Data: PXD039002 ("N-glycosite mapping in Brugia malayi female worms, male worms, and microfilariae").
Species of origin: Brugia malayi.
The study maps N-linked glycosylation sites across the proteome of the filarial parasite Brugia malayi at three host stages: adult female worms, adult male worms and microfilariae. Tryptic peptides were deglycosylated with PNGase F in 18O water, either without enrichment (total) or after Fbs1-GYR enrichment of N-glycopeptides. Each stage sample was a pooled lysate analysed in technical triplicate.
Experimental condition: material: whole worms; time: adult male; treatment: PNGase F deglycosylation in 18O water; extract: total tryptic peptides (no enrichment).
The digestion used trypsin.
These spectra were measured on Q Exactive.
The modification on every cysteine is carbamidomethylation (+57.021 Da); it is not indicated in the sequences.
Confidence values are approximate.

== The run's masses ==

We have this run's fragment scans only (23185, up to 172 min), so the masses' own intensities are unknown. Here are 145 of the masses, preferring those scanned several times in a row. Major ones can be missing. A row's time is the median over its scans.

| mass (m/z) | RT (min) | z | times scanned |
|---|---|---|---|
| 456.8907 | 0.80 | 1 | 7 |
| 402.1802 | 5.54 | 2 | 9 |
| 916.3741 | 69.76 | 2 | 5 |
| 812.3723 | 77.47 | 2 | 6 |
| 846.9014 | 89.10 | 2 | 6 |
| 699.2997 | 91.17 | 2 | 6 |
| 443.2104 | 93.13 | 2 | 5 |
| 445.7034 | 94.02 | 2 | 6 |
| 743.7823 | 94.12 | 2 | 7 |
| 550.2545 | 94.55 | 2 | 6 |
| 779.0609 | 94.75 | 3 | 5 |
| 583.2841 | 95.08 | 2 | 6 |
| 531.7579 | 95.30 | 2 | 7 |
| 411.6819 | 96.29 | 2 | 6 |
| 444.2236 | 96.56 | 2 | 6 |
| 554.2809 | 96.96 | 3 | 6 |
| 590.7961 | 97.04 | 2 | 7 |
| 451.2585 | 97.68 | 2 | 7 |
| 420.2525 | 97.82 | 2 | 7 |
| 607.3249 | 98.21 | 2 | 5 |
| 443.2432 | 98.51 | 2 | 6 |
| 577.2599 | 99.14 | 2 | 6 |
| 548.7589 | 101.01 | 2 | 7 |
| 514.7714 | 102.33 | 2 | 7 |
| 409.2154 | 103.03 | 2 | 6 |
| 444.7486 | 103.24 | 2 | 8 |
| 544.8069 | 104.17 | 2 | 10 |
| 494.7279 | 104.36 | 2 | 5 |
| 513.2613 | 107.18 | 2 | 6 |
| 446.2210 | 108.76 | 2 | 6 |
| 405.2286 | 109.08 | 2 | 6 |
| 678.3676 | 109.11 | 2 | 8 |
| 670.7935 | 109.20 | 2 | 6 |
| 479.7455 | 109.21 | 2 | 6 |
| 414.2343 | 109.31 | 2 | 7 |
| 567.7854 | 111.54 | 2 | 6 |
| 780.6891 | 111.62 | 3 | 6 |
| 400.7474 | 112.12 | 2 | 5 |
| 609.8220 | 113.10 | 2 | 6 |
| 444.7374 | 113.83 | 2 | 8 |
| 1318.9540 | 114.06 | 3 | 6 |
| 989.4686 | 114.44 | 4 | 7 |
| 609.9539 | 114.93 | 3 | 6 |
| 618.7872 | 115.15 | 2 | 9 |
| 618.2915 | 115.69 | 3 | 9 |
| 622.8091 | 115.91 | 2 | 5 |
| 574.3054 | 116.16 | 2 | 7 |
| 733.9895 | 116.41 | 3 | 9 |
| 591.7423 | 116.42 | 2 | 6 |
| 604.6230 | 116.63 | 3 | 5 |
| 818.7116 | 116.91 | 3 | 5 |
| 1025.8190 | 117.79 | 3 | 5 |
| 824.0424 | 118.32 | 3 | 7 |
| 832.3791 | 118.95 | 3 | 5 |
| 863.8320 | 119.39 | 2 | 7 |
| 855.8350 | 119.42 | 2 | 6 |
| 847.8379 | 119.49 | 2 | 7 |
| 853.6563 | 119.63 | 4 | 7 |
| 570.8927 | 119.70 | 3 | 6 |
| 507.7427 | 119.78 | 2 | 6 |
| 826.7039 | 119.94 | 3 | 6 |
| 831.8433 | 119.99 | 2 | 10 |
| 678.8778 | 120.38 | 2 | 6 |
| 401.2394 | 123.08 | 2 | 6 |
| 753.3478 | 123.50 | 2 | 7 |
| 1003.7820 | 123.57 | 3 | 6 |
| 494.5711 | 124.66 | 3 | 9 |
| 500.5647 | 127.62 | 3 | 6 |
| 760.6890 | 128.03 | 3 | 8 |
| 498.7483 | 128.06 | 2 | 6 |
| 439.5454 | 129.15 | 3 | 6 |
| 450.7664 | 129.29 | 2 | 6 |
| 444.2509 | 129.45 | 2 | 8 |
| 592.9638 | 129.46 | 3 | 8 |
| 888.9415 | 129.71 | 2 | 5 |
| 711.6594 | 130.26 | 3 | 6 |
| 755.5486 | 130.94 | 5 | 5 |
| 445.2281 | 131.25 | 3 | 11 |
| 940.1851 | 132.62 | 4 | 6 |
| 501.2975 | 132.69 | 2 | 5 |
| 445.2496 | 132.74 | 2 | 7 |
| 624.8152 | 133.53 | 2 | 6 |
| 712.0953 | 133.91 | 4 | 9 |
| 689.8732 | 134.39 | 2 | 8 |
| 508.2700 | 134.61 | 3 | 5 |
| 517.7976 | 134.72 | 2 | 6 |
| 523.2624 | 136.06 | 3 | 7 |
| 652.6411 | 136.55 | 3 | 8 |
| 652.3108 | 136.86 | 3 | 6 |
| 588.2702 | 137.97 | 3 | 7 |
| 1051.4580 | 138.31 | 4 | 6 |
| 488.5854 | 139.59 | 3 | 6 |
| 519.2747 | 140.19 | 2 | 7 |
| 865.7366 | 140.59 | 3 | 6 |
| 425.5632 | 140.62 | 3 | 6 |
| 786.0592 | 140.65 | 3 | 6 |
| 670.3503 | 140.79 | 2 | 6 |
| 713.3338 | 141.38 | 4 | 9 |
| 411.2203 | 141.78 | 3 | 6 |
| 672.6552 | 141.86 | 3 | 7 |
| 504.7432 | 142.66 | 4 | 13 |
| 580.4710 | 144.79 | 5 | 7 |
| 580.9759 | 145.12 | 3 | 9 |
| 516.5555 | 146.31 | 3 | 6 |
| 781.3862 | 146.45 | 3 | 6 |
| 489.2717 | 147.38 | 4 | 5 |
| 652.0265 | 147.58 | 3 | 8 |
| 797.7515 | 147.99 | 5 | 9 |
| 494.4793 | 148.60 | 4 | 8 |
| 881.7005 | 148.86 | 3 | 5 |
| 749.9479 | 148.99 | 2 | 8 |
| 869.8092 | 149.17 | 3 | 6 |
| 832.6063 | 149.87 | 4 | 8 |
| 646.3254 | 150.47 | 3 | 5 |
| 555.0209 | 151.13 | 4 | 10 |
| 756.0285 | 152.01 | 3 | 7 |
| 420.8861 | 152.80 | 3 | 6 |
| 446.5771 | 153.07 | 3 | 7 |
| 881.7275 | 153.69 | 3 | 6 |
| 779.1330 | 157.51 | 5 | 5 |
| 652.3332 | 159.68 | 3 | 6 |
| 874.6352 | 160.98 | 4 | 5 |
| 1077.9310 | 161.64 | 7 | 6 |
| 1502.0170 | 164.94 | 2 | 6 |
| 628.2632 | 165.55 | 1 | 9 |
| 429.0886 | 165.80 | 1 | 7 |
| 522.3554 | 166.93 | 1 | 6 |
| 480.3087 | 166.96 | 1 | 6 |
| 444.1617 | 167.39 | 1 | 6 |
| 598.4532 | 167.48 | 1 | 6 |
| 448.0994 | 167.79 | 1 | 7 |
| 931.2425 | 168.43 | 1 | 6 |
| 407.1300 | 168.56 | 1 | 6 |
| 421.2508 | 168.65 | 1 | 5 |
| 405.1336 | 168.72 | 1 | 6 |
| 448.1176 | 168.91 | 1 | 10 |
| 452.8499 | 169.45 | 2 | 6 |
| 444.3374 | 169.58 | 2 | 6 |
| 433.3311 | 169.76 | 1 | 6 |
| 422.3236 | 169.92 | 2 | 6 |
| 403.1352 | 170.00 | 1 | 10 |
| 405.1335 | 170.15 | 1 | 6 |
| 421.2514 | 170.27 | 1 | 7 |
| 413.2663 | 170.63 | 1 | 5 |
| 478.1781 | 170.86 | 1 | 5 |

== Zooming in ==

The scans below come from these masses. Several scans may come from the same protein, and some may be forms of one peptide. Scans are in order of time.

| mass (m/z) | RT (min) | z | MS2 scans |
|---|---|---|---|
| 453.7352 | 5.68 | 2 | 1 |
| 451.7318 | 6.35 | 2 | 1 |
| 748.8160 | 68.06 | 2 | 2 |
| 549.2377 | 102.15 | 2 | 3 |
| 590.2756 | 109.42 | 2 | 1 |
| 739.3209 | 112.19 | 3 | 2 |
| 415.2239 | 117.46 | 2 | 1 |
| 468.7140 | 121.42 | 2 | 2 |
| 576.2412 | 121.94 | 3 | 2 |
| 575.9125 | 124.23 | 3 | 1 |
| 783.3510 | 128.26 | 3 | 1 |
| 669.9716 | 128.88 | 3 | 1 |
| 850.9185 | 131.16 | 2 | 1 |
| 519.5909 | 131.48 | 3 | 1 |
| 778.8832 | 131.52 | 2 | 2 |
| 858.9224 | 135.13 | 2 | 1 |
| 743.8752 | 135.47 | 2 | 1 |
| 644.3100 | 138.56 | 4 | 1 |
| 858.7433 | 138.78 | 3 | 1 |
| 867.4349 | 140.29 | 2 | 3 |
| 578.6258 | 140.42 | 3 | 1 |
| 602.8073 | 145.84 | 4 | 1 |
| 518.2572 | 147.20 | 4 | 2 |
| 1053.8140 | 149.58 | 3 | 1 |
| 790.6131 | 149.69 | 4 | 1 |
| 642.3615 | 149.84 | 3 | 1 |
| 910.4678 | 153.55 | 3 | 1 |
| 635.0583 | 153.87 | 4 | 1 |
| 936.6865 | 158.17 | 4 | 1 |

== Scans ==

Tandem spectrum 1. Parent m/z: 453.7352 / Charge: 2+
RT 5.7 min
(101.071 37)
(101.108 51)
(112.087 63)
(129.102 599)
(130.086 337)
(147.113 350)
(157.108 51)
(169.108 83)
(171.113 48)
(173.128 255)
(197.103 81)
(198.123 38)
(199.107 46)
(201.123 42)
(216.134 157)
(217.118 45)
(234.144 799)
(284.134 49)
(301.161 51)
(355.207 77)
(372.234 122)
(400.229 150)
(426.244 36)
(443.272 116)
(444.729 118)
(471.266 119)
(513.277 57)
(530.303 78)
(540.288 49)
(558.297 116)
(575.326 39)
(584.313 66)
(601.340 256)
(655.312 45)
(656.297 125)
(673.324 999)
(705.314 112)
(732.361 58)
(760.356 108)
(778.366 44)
Top hit: RGSVASDSK (prob. 99%)
From: Elongation factor 1-alpha (Bm5195, A0A1I9G191)
Annotation: Imm-K = 101.108, Imm-R-17 = 112.087, y1-18 = 129.102, y1-17 = 130.086, y1 = 147.113, VA internal = 171.113, b2-17 = 197.103, y2-18 = 216.134, y2-17 = 217.118, y2 = 234.144, b3-17 = 284.134, b3 = 301.161, a4 = 372.234, b4 = 400.229, a5 = 443.272, p-18(2+) = 444.729, b5 = 471.266, a6 = 530.303, b6-18 = 540.288, b6 = 558.297, b7-18 = 655.312, b7-17 = 656.297, b7 = 673.324, a8 = 732.361, b8 = 760.356

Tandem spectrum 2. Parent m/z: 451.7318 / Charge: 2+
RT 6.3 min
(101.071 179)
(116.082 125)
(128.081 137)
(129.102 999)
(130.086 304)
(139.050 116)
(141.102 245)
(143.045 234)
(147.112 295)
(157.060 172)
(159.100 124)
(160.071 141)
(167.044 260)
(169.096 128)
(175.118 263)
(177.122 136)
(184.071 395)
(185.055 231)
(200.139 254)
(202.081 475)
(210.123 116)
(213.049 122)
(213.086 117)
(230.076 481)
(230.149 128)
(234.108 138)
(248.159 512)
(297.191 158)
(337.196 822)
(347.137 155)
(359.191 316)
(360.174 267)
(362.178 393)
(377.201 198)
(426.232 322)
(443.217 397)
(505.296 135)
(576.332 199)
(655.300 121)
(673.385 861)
Top hit: NDPAKETK (prob. 99%)
From: Elongation factor 1-alpha (Bm5195, A0A1I9G191)
Annotation: y1-18 = 129.102, y1-17 = 130.086, PA-28 internal = 141.102, y1 = 147.112, PA internal = 169.096, AK internal = 200.139, a2 = 202.081, b2-17 = 213.049, DP internal = 213.086, b2 = 230.076, y2-18 = 230.149, y2 = 248.159, PAK internal = 297.191, y6(2+) = 337.196, y3-18 = 359.191, y3-17 = 360.174, y3 = 377.201, PAKE internal = 426.232, p-17(2+) = 443.217, y4 = 505.296, y5 = 576.332, b6 = 655.300, y6 = 673.385

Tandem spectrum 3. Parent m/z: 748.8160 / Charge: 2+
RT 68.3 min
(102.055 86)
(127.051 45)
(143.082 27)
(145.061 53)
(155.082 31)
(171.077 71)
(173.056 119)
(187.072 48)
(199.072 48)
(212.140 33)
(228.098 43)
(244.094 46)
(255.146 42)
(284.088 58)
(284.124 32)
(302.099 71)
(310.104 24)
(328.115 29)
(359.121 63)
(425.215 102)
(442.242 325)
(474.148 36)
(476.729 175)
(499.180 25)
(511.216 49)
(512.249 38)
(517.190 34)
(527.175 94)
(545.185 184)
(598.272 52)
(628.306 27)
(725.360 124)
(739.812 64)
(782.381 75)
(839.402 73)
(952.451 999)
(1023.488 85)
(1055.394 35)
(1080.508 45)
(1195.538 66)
Top hit: no reliable match

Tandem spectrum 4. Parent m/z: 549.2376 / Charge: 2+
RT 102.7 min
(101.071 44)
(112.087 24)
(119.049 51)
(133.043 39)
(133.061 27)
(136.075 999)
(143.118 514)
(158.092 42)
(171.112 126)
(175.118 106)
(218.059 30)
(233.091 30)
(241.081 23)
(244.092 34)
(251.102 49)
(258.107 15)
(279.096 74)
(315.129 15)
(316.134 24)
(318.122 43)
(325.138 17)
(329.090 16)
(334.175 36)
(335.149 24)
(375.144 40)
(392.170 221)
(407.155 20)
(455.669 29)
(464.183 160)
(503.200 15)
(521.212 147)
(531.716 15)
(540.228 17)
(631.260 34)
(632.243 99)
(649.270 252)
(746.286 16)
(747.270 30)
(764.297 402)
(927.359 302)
Top hit: GLYDQEGCR (prob. 99%)
From: Bm5273 (Bm5273, A0A0I9R321)
Annotation: Imm-Q = 101.071, Imm-R-17 = 112.087, Imm-C(cam) = 133.043, Imm-Y = 136.075, a2 = 143.118, y1-17 = 158.092, b2 = 171.112, y1 = 175.118, GC internal = 218.059, DQ internal = 244.092, YD-28 internal = 251.102, QE internal = 258.107, YD internal = 279.096, QEG internal = 315.129, y5-18(2+) = 316.134, y2-17 = 318.122, y5(2+) = 325.138, b3 = 334.175, y2 = 335.149, y3-17 = 375.144, y3 = 392.170, YDQ internal = 407.155, y7-17(2+) = 455.669, y7(2+) = 464.183, y4-18 = 503.200, y4 = 521.212, p-18(2+) = 540.228, y5-18 = 631.260, y5-17 = 632.243, y5 = 649.270, y6-17 = 747.270, y6 = 764.297, y7 = 927.359

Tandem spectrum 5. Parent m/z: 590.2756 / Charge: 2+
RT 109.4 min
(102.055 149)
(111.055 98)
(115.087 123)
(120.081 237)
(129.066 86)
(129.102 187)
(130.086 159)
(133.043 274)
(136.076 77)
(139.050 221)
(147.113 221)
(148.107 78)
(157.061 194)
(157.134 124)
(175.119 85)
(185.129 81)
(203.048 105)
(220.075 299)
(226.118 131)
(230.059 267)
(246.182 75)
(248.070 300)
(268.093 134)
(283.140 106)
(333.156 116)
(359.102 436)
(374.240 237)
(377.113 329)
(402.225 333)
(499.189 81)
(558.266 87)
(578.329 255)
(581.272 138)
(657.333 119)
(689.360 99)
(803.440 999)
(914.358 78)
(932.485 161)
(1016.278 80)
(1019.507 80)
Top hit: CSEPQGFGAVK (prob. 99%)
From: Bm5273 (Bm5273, A0A0I9R321)
Annotation: Imm-E = 102.055, Imm-F = 120.081, GA internal = 129.066, y1-18 = 129.102, y1-17 = 130.086, a1 = 133.043, y1 = 147.113, a2 = 220.075, PQ internal = 226.118, b2-18 = 230.059, y2 = 246.182, b2 = 248.070, PQG internal = 283.140, QGF internal = 333.156, b3-18 = 359.102, y4 = 374.240, b3 = 377.113, y8(2+) = 402.225, PQGFGA internal = 558.266, y6 = 578.329, p-18(2+) = 581.272, y7-17 = 689.360, y8 = 803.440, y9 = 932.485

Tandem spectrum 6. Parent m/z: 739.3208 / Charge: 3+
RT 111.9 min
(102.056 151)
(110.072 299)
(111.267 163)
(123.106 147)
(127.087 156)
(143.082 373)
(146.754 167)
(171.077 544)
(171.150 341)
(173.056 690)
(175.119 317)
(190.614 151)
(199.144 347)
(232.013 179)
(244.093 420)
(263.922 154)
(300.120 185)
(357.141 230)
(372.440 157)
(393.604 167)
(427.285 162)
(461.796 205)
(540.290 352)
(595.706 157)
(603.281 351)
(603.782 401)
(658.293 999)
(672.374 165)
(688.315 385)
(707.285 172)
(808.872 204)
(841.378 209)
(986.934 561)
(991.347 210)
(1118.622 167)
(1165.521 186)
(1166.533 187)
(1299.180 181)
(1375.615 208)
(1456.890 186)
Top hit: no confident match

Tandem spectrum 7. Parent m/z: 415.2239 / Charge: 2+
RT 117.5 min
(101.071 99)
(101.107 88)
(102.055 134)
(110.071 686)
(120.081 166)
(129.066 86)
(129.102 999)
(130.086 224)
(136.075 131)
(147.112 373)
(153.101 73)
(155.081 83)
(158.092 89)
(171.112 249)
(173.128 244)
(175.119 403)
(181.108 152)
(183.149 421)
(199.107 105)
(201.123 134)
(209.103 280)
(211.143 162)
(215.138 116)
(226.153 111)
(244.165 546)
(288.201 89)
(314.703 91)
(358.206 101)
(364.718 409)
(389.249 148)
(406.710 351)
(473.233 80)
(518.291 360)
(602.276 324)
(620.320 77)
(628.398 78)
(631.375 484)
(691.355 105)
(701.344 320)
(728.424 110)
Top hit: KVEDNPK (prob. 99%)
From: Elongation factor 1-alpha (Bm5195, A0A1I9G191)
Annotation: a1 = 101.107, Imm-E = 102.055, y1-18 = 129.102, y1-17 = 130.086, y1 = 147.112, b2-17 = 211.143, y2-18 = 226.153, y2 = 244.165, y3 = 358.206, p-17(2+) = 406.710, y4 = 473.233, y5 = 602.276, y6 = 701.344

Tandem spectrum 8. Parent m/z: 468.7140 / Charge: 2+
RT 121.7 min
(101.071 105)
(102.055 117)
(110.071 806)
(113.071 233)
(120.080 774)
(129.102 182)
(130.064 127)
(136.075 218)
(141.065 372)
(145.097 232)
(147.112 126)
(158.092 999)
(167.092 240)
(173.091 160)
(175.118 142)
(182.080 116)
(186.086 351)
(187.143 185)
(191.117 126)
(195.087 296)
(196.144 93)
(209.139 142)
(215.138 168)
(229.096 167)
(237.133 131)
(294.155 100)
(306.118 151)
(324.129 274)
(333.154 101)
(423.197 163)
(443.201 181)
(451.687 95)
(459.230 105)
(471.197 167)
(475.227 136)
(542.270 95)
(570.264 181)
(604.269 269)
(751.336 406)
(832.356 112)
Top hit: NAFEGHVY (prob. 95%)
From: Bm5273 (Bm5273, A0A0I9R321)
Annotation: Imm-E = 102.055, Imm-H = 110.071, Imm-F = 120.080, Imm-Y = 136.075, a2 = 158.092, GH-28 internal = 167.092, y1 = 182.080, b2 = 186.086, GH internal = 195.087, HV-28 internal = 209.139, HV internal = 237.133, GHV internal = 294.155, EGH-18 internal = 306.118, EGH internal = 324.129, b3 = 333.154, EGHV internal = 423.197, FEGH internal = 471.197, y4 = 475.227, y5 = 604.269, y6 = 751.336

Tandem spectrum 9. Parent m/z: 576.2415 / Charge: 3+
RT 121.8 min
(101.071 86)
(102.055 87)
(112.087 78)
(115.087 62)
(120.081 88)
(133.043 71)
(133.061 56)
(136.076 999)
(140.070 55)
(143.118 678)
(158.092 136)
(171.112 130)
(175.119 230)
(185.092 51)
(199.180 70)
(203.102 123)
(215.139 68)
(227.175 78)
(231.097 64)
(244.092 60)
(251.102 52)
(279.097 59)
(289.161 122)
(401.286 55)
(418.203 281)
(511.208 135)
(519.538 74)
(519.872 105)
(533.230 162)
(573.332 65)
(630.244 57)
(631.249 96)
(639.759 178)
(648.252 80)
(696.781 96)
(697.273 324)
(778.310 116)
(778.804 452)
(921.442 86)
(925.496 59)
Against scan 4, the neutral mass is about 629.24 Da heavier. The peaks in common include scan 4's b2 and y1. Shifted by that mass, divided by the ion's charge: scan 4's y5(2+) to 639.759 (y11(2+) here), y7(2+) to 778.804 (y13(2+) here).
Top hit: GLYDQEGCRN(+0.98)DEGGR (prob. 99%)
From: Bm5273 (Bm5273, A0A0I9R321)
Annotation: Imm-Q = 101.071, Imm-E = 102.055, Imm-R-17 = 112.087, Imm-C(cam) = 133.043, Imm-Y = 136.076, a2 = 143.118, y1-17 = 158.092, b2 = 171.112, y1 = 175.119, DQ internal = 244.092, YD-28 internal = 251.102, YD internal = 279.097, y3 = 289.161, y4 = 418.203, y9(2+) = 511.208, y13(3+) = 519.538, y13(3+) 13C = 519.872, y5 = 533.230, y6-18 = 630.244, y11-17(2+) = 631.249, y11(2+) = 639.759, y6 = 648.252, y12(2+) = 697.273, y13(2+) = 778.804

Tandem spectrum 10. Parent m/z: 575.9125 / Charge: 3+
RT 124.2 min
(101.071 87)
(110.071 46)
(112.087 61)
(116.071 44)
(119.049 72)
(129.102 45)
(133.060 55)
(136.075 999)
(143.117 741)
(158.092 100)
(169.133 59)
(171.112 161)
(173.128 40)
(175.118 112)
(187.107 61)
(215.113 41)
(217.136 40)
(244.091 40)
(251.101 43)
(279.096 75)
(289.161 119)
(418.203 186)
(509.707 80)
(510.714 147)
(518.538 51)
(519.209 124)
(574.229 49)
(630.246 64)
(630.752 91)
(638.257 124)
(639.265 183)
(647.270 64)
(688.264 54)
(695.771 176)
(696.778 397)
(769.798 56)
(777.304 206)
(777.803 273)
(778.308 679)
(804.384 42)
Relative to scan 9, the neutral mass is about 0.99 Da lighter. Recurring here: scan 9's b2, y1, y3 and y4. Moved by the same mass, divided by the ion's charge: scan 9's y6 to 647.270, y9(2+) to 510.714, y11(2+) to 639.265, y12(2+) to 696.778, y13(2+) to 778.308.
Top hit: GLYDQEGCRNDEGGR (prob. 99%)
From: Bm5273 (Bm5273, A0A0I9R321)
Annotation: Imm-Q = 101.071, Imm-R-17 = 112.087, Imm-Y = 136.075, a2 = 143.117, y1-17 = 158.092, b2 = 171.112, y1 = 175.118, y2-17 = 215.113, DQ internal = 244.091, YD-28 internal = 251.101, YD internal = 279.096, y3 = 289.161, y4 = 418.203, y9(2+) = 510.714, y13(3+) = 519.209, y6-17 = 630.246, y11-17(2+) = 630.752, y11(2+) = 639.265, y6 = 647.270, y12-17(2+) = 688.264, y12(2+) = 696.778, y13-17(2+) = 769.798, y13(2+) = 778.308

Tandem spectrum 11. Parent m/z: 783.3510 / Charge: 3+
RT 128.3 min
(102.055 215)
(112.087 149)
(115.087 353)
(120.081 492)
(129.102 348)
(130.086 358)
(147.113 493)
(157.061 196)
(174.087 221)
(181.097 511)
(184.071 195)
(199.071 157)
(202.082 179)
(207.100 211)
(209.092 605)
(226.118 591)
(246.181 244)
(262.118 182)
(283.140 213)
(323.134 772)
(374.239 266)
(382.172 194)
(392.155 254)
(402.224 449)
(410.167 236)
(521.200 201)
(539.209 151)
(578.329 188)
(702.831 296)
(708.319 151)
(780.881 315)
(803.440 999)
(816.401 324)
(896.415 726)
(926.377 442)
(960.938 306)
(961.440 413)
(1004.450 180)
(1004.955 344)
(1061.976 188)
Compared with scan 5, the neutral mass is about 1168.49 Da heavier. The peaks in common include that scan's y1, y2, y4, y6, y8 and y8(2+).
Top hit: EPNSECARPQCSEPQGFGAVK (prob. 99%)
From: Bm5273 (Bm5273, A0A0I9R321)
Annotation: a1 = 102.055, Imm-R-17 = 112.087, Imm-F = 120.081, y1-18 = 129.102, y1-17 = 130.086, y1 = 147.113, NS-28 internal = 174.087, NS-18 internal = 184.071, NS internal = 202.082, b2-18 = 209.092, PQ internal = 226.118, y2 = 246.181, GFG internal = 262.118, PQG internal = 283.140, b3-18 = 323.134, y4 = 374.239, y8(2+) = 402.224, b4-18 = 410.167, b5-18 = 539.209, y6 = 578.329, y13(2+) = 702.831, y14(2+) = 780.881, y8 = 803.440, y15(2+) = 816.401, y16(2+) = 896.415, b8-18 = 926.377, y17(2+) = 960.938, y17(2+) 13C = 961.440, y18(2+) = 1004.450, y18(2+) 13C = 1004.955

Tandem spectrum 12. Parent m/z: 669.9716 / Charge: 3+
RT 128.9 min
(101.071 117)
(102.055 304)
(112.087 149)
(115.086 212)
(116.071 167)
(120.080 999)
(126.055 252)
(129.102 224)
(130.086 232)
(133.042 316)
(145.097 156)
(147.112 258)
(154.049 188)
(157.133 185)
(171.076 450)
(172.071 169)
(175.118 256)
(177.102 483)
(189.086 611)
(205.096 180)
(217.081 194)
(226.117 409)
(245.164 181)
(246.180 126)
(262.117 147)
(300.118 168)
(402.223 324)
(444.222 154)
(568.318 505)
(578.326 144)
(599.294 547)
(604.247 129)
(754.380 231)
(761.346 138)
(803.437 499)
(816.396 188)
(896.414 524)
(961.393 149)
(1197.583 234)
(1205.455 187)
Compared with scan 11, the neutral mass is about 340.14 Da lighter. Recurring here: scan 11's y1, y2, y6, y8, y8(2+), y15(2+) and y16(2+).
Top hit: SECARPQCSEPQGFGAVK (prob. 90%)
From: Bm5273 (Bm5273, A0A0I9R321)
Annotation: Imm-Q = 101.071, Imm-E = 102.055, Imm-R-17 = 112.087, Imm-F = 120.080, y1-18 = 129.102, y1-17 = 130.086, Imm-C(cam) = 133.042, y1 = 147.112, a2 = 189.086, b2 = 217.081, y2 = 246.180, GFG internal = 262.117, y8(2+) = 402.223, y6 = 578.326, b5 = 604.247, y8 = 803.437, y15(2+) = 816.396, y16(2+) = 896.414, b10 = 1205.455

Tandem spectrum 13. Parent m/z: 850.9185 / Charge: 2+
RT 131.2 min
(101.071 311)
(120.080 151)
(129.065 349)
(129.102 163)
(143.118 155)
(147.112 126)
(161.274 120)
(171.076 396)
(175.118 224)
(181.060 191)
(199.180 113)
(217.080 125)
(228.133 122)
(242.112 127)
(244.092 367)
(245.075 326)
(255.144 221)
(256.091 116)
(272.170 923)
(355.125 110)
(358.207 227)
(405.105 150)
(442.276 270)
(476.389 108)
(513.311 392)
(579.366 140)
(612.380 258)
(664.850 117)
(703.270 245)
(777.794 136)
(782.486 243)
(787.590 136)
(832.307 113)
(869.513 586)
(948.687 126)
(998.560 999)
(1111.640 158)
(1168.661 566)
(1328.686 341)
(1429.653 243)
Top hit: GADECGIESGIVAGIPR (prob. 99%)
From: BMA-CPR-6 (bma-cpr-6, A0A0K0J5M5)
Annotation: a2 = 101.071, b2 = 129.065, y1 = 175.118, ES internal = 217.080, VAG internal = 228.133, b3 = 244.092, DE internal = 245.075, y2-17 = 255.144, y2 = 272.170, b4-18 = 355.125, DEC internal = 405.105, y4 = 442.276, y5 = 513.311, y6 = 612.380, y13(2+) = 664.850, b7 = 703.270, y8 = 782.486, b8 = 832.307, y9 = 869.513, y10 = 998.560, y11 = 1111.640, y12 = 1168.661, y13 = 1328.686, b15 = 1429.653

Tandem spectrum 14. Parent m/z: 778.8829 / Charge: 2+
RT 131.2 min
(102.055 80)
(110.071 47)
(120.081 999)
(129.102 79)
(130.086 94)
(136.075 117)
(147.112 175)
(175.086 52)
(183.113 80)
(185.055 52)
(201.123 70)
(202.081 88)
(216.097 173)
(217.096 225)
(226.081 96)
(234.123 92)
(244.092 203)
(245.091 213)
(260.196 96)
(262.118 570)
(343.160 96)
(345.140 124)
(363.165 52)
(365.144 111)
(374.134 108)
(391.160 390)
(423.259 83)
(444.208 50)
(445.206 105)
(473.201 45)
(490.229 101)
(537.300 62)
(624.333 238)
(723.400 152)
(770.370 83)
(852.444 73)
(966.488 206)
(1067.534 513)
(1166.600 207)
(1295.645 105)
Top hit: FNEVTNEVSNYIK (prob. 99%)
From: Elongation factor 1-alpha (Bm5195, A0A1I9G191)
Annotation: Imm-E = 102.055, Imm-F = 120.081, y1-18 = 129.102, y1-17 = 130.086, Imm-Y = 136.075, y1 = 147.112, VT-18 internal = 183.113, VT internal = 201.123, SN internal = 202.081, TN internal = 216.097, NE-18 internal = 226.081, a2 = 234.123, NE internal = 244.092, b2-17 = 245.091, y2 = 260.196, b2 = 262.118, NEV internal = 343.160, TNE internal = 345.140, a3 = 363.165, SNY internal = 365.144, b3-17 = 374.134, b3 = 391.160, y3 = 423.259, NEVT internal = 444.208, b4-17 = 473.201, b4 = 490.229, y4 = 537.300, y5 = 624.333, y6 = 723.400, p-17(2+) = 770.370, y7 = 852.444, y8 = 966.488, y9 = 1067.534, y10 = 1166.600, y11 = 1295.645

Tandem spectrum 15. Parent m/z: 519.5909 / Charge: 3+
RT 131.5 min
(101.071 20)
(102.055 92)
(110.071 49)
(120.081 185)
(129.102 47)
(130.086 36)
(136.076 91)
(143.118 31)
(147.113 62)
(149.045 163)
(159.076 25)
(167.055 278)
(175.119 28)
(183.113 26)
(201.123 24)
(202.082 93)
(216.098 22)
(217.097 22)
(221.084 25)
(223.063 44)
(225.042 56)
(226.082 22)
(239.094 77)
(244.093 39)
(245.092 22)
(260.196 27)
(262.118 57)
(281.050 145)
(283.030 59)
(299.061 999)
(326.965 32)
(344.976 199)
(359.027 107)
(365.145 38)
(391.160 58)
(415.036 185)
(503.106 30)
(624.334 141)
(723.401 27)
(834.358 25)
The same neutral mass as scan 14, at another charge and at about the same time. The peaks in common include that scan's b2, b3, y1, y2, y5 and y6.
Top hit: FNEVTNEVSNYIK (prob. 99%)
From: Elongation factor 1-alpha (Bm5195, A0A1I9G191)
Annotation: Imm-E = 102.055, Imm-F = 120.081, y1-18 = 129.102, y1-17 = 130.086, Imm-Y = 136.076, y1 = 147.113, b2-17 = 245.092, y2 = 260.196, b2 = 262.118, b3 = 391.160, y5 = 624.334, y6 = 723.401, b7 = 834.358

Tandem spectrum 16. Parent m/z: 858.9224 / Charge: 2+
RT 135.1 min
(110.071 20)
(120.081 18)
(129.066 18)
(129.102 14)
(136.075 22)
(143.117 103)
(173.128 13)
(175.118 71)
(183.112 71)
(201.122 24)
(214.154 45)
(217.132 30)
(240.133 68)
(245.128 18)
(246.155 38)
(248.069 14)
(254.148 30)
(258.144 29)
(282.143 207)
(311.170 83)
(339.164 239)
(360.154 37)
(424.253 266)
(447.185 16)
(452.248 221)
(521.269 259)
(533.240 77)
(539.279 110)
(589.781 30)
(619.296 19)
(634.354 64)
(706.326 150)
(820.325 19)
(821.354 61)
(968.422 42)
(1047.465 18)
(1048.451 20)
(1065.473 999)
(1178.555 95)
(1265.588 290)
Top hit: (-17.03)-QVAGISLPFDSCNVAR (prob. 99%)
From: Bm5273 (Bm5273, A0A0I9R321)
Annotation: Imm-F = 120.081, AG internal = 129.066, IS-28 internal = 173.128, y1 = 175.118, a2 = 183.112, IS internal = 201.122, PF-28 internal = 217.132, GIS-18 internal = 240.133, PF internal = 245.128, y2 = 246.155, SC internal = 248.069, a3 = 254.148, GIS internal = 258.144, b3 = 282.143, a4 = 311.170, b4 = 339.164, PFD internal = 360.154, a5 = 424.253, PFDS internal = 447.185, b5 = 452.248, b6-18 = 521.269, y9(2+) = 533.240, b6 = 539.279, y10(2+) = 589.781, y5 = 619.296, b7-18 = 634.354, y6 = 706.326, y7 = 821.354, y8 = 968.422, y9-18 = 1047.465, y9-17 = 1048.451, y9 = 1065.473, y10 = 1178.555, y11 = 1265.588

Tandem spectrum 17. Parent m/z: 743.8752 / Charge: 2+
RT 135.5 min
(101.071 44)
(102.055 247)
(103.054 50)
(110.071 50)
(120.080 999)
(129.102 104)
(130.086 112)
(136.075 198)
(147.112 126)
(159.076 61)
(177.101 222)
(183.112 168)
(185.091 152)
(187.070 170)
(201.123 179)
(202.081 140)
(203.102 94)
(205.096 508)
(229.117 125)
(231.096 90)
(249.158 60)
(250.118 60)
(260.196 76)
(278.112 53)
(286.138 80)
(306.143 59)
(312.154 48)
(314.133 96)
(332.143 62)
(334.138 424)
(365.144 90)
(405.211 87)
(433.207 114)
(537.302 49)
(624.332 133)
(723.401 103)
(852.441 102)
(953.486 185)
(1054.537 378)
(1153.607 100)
Top hit: FGEVTTEVSNYIK (prob. 99%)
From: a variant or close relative of Elongation factor 1-alpha (Bm5195, A0A1I9G191)
Annotation: Imm-E = 102.055, Imm-F = 120.080, y1-18 = 129.102, y1-17 = 130.086, Imm-Y = 136.075, y1 = 147.112, GE-28 internal = 159.076, a2 = 177.101, VT-18 internal = 183.112, TT-18 internal = 185.091, GE internal = 187.070, VT internal = 201.123, SN internal = 202.081, TT internal = 203.102, b2 = 205.096, EV internal = 229.117, TE internal = 231.096, NY-28 internal = 250.118, y2 = 260.196, NY internal = 278.112, GEV internal = 286.138, a3 = 306.143, TTE-18 internal = 314.133, TTE internal = 332.143, b3 = 334.138, SNY internal = 365.144, a4 = 405.211, b4 = 433.207, y4 = 537.302, y5 = 624.332, y6 = 723.401, y7 = 852.441, y8 = 953.486, y9 = 1054.537, y10 = 1153.607

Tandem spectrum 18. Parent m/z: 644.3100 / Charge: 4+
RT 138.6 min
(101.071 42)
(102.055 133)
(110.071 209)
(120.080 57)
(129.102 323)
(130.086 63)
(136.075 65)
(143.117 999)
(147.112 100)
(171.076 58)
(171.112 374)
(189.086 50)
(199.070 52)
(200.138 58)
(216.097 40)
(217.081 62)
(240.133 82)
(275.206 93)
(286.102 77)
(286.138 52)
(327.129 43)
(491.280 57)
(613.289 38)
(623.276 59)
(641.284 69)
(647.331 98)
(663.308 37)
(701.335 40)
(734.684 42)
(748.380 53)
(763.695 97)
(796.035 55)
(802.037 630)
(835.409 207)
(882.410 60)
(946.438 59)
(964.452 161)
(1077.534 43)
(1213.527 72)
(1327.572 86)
Top hit: AVDSTLSHPSATSENIESGAESEKK (prob. 99%)
From: Protein dpy-30 homolog (bma-dpy-30, A0A0J9XYF2)
Annotation: Imm-E = 102.055, Imm-H = 110.071, y1-18 = 129.102, y1-17 = 130.086, a2 = 143.117, y1 = 147.112, ST-18 internal = 171.076, b2 = 171.112, ST internal = 189.086, SE-18 internal = 199.070, SGA internal = 216.097, SE internal = 217.081, y2 = 275.206, b3 = 286.138, y4 = 491.280, y19(3+) = 663.308, y21(3+) = 734.684, y7 = 748.380, y22(3+) = 763.695, y23(3+) = 802.037, y8 = 835.409, y17(2+) = 882.410, y9-18 = 946.438, y9 = 964.452, y10 = 1077.534

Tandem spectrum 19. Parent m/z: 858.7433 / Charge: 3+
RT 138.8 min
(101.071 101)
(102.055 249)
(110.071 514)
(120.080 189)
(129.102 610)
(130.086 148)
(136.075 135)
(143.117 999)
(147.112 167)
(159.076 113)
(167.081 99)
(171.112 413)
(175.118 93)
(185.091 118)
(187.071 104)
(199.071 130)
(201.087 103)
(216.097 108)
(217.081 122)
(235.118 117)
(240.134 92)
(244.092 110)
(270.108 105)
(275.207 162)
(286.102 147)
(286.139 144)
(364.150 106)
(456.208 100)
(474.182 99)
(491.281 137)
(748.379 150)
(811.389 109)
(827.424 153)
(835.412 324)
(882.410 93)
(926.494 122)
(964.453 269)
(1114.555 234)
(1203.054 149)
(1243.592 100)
The same neutral mass as scan 18, in a different charge state and at about the same time. Shared peaks include that scan's b3, y1, y2, y4, y7, y8, y9 and y17(2+).
Top hit: AVDSTLSHPSATSENIESGAESEKK (prob. 90%)
From: Protein dpy-30 homolog (bma-dpy-30, A0A0J9XYF2)
Annotation: Imm-E = 102.055, Imm-H = 110.071, y1-18 = 129.102, y1-17 = 130.086, a2 = 143.117, y1 = 147.112, SA internal = 159.076, PS-18 internal = 167.081, b2 = 171.112, PS internal = 185.091, SE-18 internal = 199.071, AE internal = 201.087, SGA internal = 216.097, SE internal = 217.081, HP internal = 235.118, EN internal = 244.092, y2 = 275.207, b3 = 286.139, b5-18 = 456.208, y4 = 491.281, y7 = 748.379, b8 = 811.389, y8 = 835.412, y17(2+) = 882.410, y9 = 964.453

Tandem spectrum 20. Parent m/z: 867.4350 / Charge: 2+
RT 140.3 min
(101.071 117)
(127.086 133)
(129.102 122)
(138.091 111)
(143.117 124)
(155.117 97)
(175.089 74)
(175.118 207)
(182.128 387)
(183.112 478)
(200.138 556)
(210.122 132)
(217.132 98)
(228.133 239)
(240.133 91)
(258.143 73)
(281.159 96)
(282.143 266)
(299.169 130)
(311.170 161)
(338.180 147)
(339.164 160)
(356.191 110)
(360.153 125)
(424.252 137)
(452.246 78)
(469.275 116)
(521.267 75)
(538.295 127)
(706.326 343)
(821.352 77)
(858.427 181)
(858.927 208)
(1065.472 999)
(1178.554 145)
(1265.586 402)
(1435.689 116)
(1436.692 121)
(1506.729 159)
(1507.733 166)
Relative to scan 16, the neutral mass is about 17.03 Da heavier. Recurring here: that scan's y1, y6, y7, y9, y10 and y11. Shifted by that mass: scan 16's b3 to 299.169, b4 to 356.191, b5 to 469.275.
Top hit: QVAGISLPFDSCNVAR (prob. 99%)
From: Bm5273 (Bm5273, A0A0I9R321)
Annotation: a1 = 101.071, y1 = 175.118, a2 = 200.138, b2-18 = 210.122, b2 = 228.133, GIS-18 internal = 240.133, GIS internal = 258.143, b3-18 = 281.159, b3-17 = 282.143, b3 = 299.169, b4-18 = 338.180, b4-17 = 339.164, b4 = 356.191, PFD internal = 360.153, b5-17 = 452.246, b5 = 469.275, b6-18 = 538.295, y6 = 706.326, y7 = 821.352, p-18(2+) = 858.427, p-18(2+) 13C = 858.927, y9 = 1065.472, y10 = 1178.554, y11 = 1265.586, y13 = 1435.689, y13 13C = 1436.692, y14 = 1506.729, y14 13C = 1507.733

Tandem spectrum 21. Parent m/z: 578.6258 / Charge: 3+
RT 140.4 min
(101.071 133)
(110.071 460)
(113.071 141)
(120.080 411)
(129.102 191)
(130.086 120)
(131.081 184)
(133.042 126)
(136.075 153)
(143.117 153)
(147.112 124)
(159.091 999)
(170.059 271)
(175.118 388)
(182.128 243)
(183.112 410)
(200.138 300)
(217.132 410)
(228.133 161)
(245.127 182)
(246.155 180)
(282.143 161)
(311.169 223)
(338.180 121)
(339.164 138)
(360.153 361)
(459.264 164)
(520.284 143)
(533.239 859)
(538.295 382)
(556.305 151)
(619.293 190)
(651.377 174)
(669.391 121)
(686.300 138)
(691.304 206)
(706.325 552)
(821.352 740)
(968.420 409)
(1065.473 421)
Same neutral mass as scan 20, in a different charge state and at about the same time. Recurring here: scan 20's b2, y1, y6, y7 and y9.
Top hit: QVAGISLPFDSCNVAR (prob. 99%)
From: Bm5273 (Bm5273, A0A0I9R321)
Annotation: a1 = 101.071, Imm-F = 120.080, Imm-C(cam) = 133.042, y1 = 175.118, a2 = 200.138, PF-28 internal = 217.132, b2 = 228.133, PF internal = 245.127, y2 = 246.155, b3-17 = 282.143, b4-18 = 338.180, b4-17 = 339.164, PFD internal = 360.153, y4 = 459.264, y9(2+) = 533.239, b6-18 = 538.295, b6 = 556.305, y5 = 619.293, b7-18 = 651.377, b7 = 669.391, y6 = 706.325, y7 = 821.352, y8 = 968.420, y9 = 1065.473

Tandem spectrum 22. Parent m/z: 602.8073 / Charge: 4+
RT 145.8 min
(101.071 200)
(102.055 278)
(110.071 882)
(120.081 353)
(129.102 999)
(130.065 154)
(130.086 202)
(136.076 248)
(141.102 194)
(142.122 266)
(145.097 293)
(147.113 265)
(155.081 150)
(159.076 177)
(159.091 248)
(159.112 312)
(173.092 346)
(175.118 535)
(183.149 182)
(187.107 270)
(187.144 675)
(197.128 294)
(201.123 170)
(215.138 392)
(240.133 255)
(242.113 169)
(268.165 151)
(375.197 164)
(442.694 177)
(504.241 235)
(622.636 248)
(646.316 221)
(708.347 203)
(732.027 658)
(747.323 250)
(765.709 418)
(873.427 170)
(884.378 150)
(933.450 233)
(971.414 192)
Top hit: ITASVAPLKQEADLSHQDEAER (prob. 99%)
From: BMA-NRFL-1 (bma-nrfl-1, A0A0J9XTG2)
Annotation: Imm-Q = 101.071, Imm-E = 102.055, Imm-H = 110.071, TA-28 internal = 145.097, TA-18 internal = 155.081, AS internal = 159.076, SV-28 internal = 159.112, TA internal = 173.092, y1 = 175.118, SV internal = 187.107, a2 = 187.144, b2-18 = 197.128, LS internal = 201.123, b2 = 215.138, b3-18 = 268.165, y3 = 375.197, y7(2+) = 442.694, y4 = 504.241, y16(3+) = 622.636, y17(3+) = 646.316, y19(3+) = 708.347, y20(3+) = 732.027, y6 = 747.323, y21(3+) = 765.709, y7 = 884.378, y16(2+) = 933.450, y8 = 971.414

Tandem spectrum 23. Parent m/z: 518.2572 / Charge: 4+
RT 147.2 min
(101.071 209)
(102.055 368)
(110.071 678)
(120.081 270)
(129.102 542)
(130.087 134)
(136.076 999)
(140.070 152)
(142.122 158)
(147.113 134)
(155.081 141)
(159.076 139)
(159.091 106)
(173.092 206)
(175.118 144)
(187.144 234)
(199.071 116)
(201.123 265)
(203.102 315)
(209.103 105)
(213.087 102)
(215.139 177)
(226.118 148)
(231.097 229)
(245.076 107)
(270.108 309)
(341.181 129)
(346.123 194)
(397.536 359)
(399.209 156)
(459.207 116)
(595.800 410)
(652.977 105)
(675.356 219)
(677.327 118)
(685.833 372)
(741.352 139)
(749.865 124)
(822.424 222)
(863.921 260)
Top hit: no confident match

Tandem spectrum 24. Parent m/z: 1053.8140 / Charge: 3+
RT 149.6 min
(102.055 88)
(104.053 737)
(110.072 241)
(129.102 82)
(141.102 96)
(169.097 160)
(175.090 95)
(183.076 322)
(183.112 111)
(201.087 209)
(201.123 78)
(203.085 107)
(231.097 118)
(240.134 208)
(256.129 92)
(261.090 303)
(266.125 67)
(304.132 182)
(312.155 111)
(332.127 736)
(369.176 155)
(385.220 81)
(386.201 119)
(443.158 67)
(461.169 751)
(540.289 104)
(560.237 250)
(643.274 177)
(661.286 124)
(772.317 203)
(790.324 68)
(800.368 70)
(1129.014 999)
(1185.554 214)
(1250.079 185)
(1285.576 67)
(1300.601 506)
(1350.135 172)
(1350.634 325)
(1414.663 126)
Top hit: (+42.01)-SAMEVTEIPAAESEQMKEQVEEMHQQK (prob. 90%)
From: Protein dpy-30 homolog (bma-dpy-30, A0A0J9XYF2)
Annotation: a1 = 102.055, Imm-M = 104.053, Imm-H = 110.072, y1-18 = 129.102, PA-28 internal = 141.102, PA internal = 169.097, AM-28 internal = 175.090, b2-18 = 183.076, VT-18 internal = 183.112, b2 = 201.087, VT internal = 201.123, AM internal = 203.085, TE internal = 231.097, PAA internal = 240.134, ME internal = 261.090, HQ internal = 266.125, a3 = 304.132, b3 = 332.127, PAAE internal = 369.176, y3-18 = 385.220, y3-17 = 386.201, b4-18 = 443.158, b4 = 461.169, y4 = 540.289, b5 = 560.237, b6-18 = 643.274, b6 = 661.286, b7-18 = 772.317, b7 = 790.324, y6 = 800.368, y19(2+) = 1129.014, y20(2+) = 1185.554, y21(2+) = 1250.079, y10 = 1285.576, y22(2+) = 1300.601, y23(2+) = 1350.135, y23(2+) 13C = 1350.634, y24(2+) = 1414.663

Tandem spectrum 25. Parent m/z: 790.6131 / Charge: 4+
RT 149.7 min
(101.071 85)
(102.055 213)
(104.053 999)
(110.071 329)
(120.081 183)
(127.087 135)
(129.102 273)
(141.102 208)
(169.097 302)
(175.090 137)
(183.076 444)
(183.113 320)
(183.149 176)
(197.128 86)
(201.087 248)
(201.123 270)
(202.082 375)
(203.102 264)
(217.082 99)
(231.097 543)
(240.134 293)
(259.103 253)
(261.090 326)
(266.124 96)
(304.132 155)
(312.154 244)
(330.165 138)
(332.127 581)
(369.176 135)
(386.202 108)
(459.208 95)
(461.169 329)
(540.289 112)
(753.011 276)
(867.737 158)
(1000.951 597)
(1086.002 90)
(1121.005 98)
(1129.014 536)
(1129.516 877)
The same neutral mass as scan 24, in a different charge state and at about the same time. The peaks in common include that scan's b2, b3, b4, y4 and y19(2+).
Top hit: (+42.01)-SAMEVTEIPAAESEQMKEQVEEMHQQK (prob. 60%)
From: Protein dpy-30 homolog (bma-dpy-30, A0A0J9XYF2), if the peptide is right
Annotation: Imm-Q = 101.071, a1 = 102.055, Imm-M = 104.053, Imm-H = 110.071, y1-18 = 129.102, PA-28 internal = 141.102, PA internal = 169.097, b2-18 = 183.076, VT-18 internal = 183.113, b2 = 201.087, VT internal = 201.123, TE-28 internal = 203.102, ES internal = 217.082, TE internal = 231.097, PAA internal = 240.134, ME internal = 261.090, HQ internal = 266.124, a3 = 304.132, EVT-18 internal = 312.154, EVT internal = 330.165, b3 = 332.127, PAAE internal = 369.176, y3-17 = 386.202, EVTE internal = 459.208, b4 = 461.169, y4 = 540.289, y19(3+) = 753.011, y19(2+) = 1129.014, y19(2+) 13C = 1129.516

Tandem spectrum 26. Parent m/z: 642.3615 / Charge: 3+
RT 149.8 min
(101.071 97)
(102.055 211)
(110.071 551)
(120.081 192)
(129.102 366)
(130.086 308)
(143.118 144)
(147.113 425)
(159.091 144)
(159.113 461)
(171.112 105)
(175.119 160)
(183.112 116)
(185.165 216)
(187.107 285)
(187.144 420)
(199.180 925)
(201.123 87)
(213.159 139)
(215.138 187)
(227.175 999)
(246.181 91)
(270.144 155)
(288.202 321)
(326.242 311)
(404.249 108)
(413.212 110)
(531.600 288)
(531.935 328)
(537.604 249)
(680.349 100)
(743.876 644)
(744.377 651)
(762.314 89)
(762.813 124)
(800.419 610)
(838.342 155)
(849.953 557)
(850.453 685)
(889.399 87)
Top hit: ILVLGATNRPEELDSAVK (prob. 90%)
From: Bm2548, isoform b (Bm2548, A0A1I9G062)
Annotation: Imm-E = 102.055, y1-18 = 129.102, y1-17 = 130.086, LG-28 internal = 143.118, y1 = 147.113, y3(2+) = 159.113, LG internal = 171.112, LV-28 internal = 185.165, a2 = 199.180, LV internal = 213.159, b2 = 227.175, y2 = 246.181, b3 = 326.242, y4 = 404.249, y14(2+) = 743.876, y7-17 = 744.377, y15(2+) = 800.419, y16(2+) = 849.953, y16(2+) 13C = 850.453

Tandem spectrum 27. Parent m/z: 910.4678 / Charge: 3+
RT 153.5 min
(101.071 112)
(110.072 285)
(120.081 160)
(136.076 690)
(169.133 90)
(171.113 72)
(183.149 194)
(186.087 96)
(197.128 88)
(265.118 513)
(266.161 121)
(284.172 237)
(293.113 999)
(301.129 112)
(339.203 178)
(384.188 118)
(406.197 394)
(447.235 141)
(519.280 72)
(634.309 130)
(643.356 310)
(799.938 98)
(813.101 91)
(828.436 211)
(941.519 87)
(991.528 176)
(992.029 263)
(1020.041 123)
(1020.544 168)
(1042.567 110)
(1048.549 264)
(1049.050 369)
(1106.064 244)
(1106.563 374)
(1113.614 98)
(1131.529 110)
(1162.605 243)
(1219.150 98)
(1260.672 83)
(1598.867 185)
Top hit: YEILDGGPTGQPIQFATIGQPVYHK (prob. 99%)
From: Bm5273 (Bm5273, A0A0I9R321)
Annotation: Imm-Q = 101.071, Imm-H = 110.072, Imm-F = 120.081, Imm-Y = 136.076, PV-28 internal = 169.133, IG internal = 171.113, GQ internal = 186.087, PV internal = 197.128, a2 = 265.118, y2-18 = 266.161, y2 = 284.172, b2 = 293.113, YH internal = 301.129, QPI internal = 339.203, PTGQ internal = 384.188, b3 = 406.197, y3 = 447.235, b4 = 519.280, b5 = 634.309, y5 = 643.356, y14(2+) = 799.938, y23(3+) = 813.101, y7 = 828.436, y8 = 941.519, y18(2+) = 991.528, y18(2+) 13C = 992.029, y19(2+) = 1020.041, y19(2+) 13C = 1020.544, y9 = 1042.567, y20(2+) = 1048.549, y20(2+) 13C = 1049.050, y21(2+) = 1106.064, y21(2+) 13C = 1106.563, y10 = 1113.614, b11 = 1131.529, y22(2+) = 1162.605, y23(2+) = 1219.150, y11 = 1260.672, y14 = 1598.867

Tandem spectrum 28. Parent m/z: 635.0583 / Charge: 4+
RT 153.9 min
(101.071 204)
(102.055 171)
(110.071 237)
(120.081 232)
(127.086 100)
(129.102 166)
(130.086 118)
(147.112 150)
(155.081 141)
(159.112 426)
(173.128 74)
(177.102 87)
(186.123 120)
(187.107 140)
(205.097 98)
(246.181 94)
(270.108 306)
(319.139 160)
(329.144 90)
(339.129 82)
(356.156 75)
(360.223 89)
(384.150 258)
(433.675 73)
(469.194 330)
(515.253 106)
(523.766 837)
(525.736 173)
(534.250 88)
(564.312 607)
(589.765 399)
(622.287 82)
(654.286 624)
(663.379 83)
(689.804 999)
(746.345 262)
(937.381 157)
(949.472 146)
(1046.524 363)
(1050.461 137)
Top hit: SVEM(+15.99)HHEALQEALPGDNVGFNVK (prob. 98%)
From: Elongation factor 1-alpha (Bm5195, A0A1I9G191)
Annotation: Imm-Q = 101.071, Imm-E = 102.055, Imm-H = 110.071, Imm-F = 120.081, PG-28 internal = 127.086, y1-18 = 129.102, y1-17 = 130.086, y1 = 147.112, PG internal = 155.081, a2 = 159.112, GF-28 internal = 177.102, b2 = 187.107, GF internal = 205.097, y2 = 246.181, PGD internal = 270.108, GFN internal = 319.139, QEA internal = 329.144, y3 = 360.223, PGDN internal = 384.150, b7(2+) = 433.675, b8(2+) = 469.194, y10-17(2+) = 515.253, y10(2+) = 523.766, b9(2+) = 525.736, y5 = 564.312, b10(2+) = 589.765, b11(2+) = 654.286, y6 = 663.379, b12(2+) = 689.804, b13(2+) = 746.345, b8 = 937.381, y9 = 949.472, y10 = 1046.524, b9 = 1050.461

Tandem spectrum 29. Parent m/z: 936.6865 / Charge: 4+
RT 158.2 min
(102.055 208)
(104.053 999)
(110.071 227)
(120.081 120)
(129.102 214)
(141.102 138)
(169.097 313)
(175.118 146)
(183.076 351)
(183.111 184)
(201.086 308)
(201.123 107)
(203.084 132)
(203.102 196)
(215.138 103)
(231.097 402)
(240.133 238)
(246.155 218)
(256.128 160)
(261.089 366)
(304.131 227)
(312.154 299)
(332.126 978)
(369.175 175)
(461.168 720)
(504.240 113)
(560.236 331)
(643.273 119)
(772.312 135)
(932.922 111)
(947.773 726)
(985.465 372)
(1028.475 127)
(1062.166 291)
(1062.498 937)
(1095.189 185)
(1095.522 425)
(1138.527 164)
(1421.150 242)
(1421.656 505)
Against scan 24, the neutral mass is about 584.30 Da heavier. The peaks in common include scan 24's b2, b3, b4 and b5. Moved by the same mass, divided by the ion's charge: that scan's y19(2+) to 1421.150 (y24(2+) here).
Top hit: (+42.01)-SAMEVTEIPAAESEQMKEQVEEMHQQKVEEAR (prob. 90%)
From: Protein dpy-30 homolog (bma-dpy-30, A0A0J9XYF2)
Annotation: a1 = 102.055, Imm-M = 104.053, Imm-H = 110.071, PA-28 internal = 141.102, PA internal = 169.097, y1 = 175.118, b2-18 = 183.076, VT-18 internal = 183.111, b2 = 201.086, VT internal = 201.123, AM internal = 203.084, TE-28 internal = 203.102, TE internal = 231.097, PAA internal = 240.133, y2 = 246.155, ME internal = 261.089, a3 = 304.131, b3 = 332.126, PAAE internal = 369.175, b4 = 461.168, y4 = 504.240, b5 = 560.236, b6-18 = 643.273, b7-18 = 772.312, y24(3+) = 947.773, y25(3+) = 985.465, y26(3+) = 1028.475, y27(3+) = 1062.166, y27(3+) 13C = 1062.498, y28(3+) = 1095.189, y28(3+) 13C = 1095.522, y24(2+) = 1421.150, y24(2+) 13C = 1421.656

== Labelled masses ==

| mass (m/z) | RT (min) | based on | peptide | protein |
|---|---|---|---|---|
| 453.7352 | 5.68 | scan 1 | RGSVASDSK | Elongation factor 1-alpha (A0A1I9G191) |
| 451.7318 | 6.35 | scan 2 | NDPAKETK | Elongation factor 1-alpha (A0A1I9G191) |
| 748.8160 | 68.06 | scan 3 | no label | - |
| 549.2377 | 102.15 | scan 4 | GLYDQEGCR | Bm5273 (A0A0I9R321) |
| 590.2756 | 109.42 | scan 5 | CSEPQGFGAVK | Bm5273 (A0A0I9R321) |
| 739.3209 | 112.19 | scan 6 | no label | - |
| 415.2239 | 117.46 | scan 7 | KVEDNPK | Elongation factor 1-alpha (A0A1I9G191) |
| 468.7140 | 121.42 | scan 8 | NAFEGHVY | Bm5273 (A0A0I9R321) |
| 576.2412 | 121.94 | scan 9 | GLYDQEGCRN(+0.98)DEGGR | Bm5273 (A0A0I9R321) |
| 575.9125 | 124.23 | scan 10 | GLYDQEGCRNDEGGR | Bm5273 (A0A0I9R321) |
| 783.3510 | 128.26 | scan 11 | EPNSECARPQCSEPQGFGAVK | Bm5273 (A0A0I9R321) |
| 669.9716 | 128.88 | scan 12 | SECARPQCSEPQGFGAVK | Bm5273 (A0A0I9R321) |
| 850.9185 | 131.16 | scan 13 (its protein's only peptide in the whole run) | GADECGIESGIVAGIPR | bma-cpr-6 (rests on one peptide) |
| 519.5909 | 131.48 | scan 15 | FNEVTNEVSNYIK | Elongation factor 1-alpha (A0A1I9G191) |
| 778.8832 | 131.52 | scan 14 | FNEVTNEVSNYIK | Elongation factor 1-alpha (A0A1I9G191) |
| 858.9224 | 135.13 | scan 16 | (-17.03)-QVAGISLPFDSCNVAR | Bm5273 (A0A0I9R321) |
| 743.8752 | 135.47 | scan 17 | FGEVTTEVSNYIK | a variant or close relative of Elongation factor 1-alpha (A0A1I9G191) |
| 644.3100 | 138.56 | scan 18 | AVDSTLSHPSATSENIESGAESEKK | bma-dpy-30 |
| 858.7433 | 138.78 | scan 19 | AVDSTLSHPSATSENIESGAESEKK | bma-dpy-30 |
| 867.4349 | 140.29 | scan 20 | QVAGISLPFDSCNVAR | Bm5273 (A0A0I9R321) |
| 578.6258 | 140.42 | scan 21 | QVAGISLPFDSCNVAR | Bm5273 (A0A0I9R321) |
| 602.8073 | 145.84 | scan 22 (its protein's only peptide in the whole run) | ITASVAPLKQEADLSHQDEAER | bma-nrfl-1 (rests on one peptide) |
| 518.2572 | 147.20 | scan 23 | no label | - |
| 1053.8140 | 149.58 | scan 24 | (+42.01)-SAMEVTEIPAAESEQMKEQVEEMHQQK | bma-dpy-30 |
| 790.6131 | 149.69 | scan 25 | (+42.01)-SAMEVTEIPAAESEQMKEQVEEMHQQK (uncertain) | bma-dpy-30, if the peptide is right |
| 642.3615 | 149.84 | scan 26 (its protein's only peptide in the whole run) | ILVLGATNRPEELDSAVK | Bm2548, isoform b (A0A1I9G062) (rests on one peptide) |
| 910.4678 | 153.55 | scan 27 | YEILDGGPTGQPIQFATIGQPVYHK | Bm5273 (A0A0I9R321) |
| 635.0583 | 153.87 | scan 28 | SVEM(+15.99)HHEALQEALPGDNVGFNVK | Elongation factor 1-alpha (A0A1I9G191) |
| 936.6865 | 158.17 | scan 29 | (+42.01)-SAMEVTEIPAAESEQMKEQVEEMHQQKVEEAR | bma-dpy-30 |

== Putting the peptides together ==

- Scans 1, 2, 7, 14, 15, 17 and 28: 6 peptides of Elongation factor 1-alpha (Bm5195, A0A1I9G191) or of its close relatives.
- Scans 4, 5, 8, 9, 10, 11, 12, 16, 20, 21 and 27: 8 peptides of Bm5273 (Bm5273, A0A0I9R321). These scans cover residues 45-52, 55-85, 154-178 and 259-279 of its 386 residues.
- Scans 18, 19, 24 and 29: 3 peptides of Protein dpy-30 homolog (bma-dpy-30, A0A0J9XYF2). These scans cover residues 2-33 and 46-70 of its 151 residues. Scan 25 may belong here too.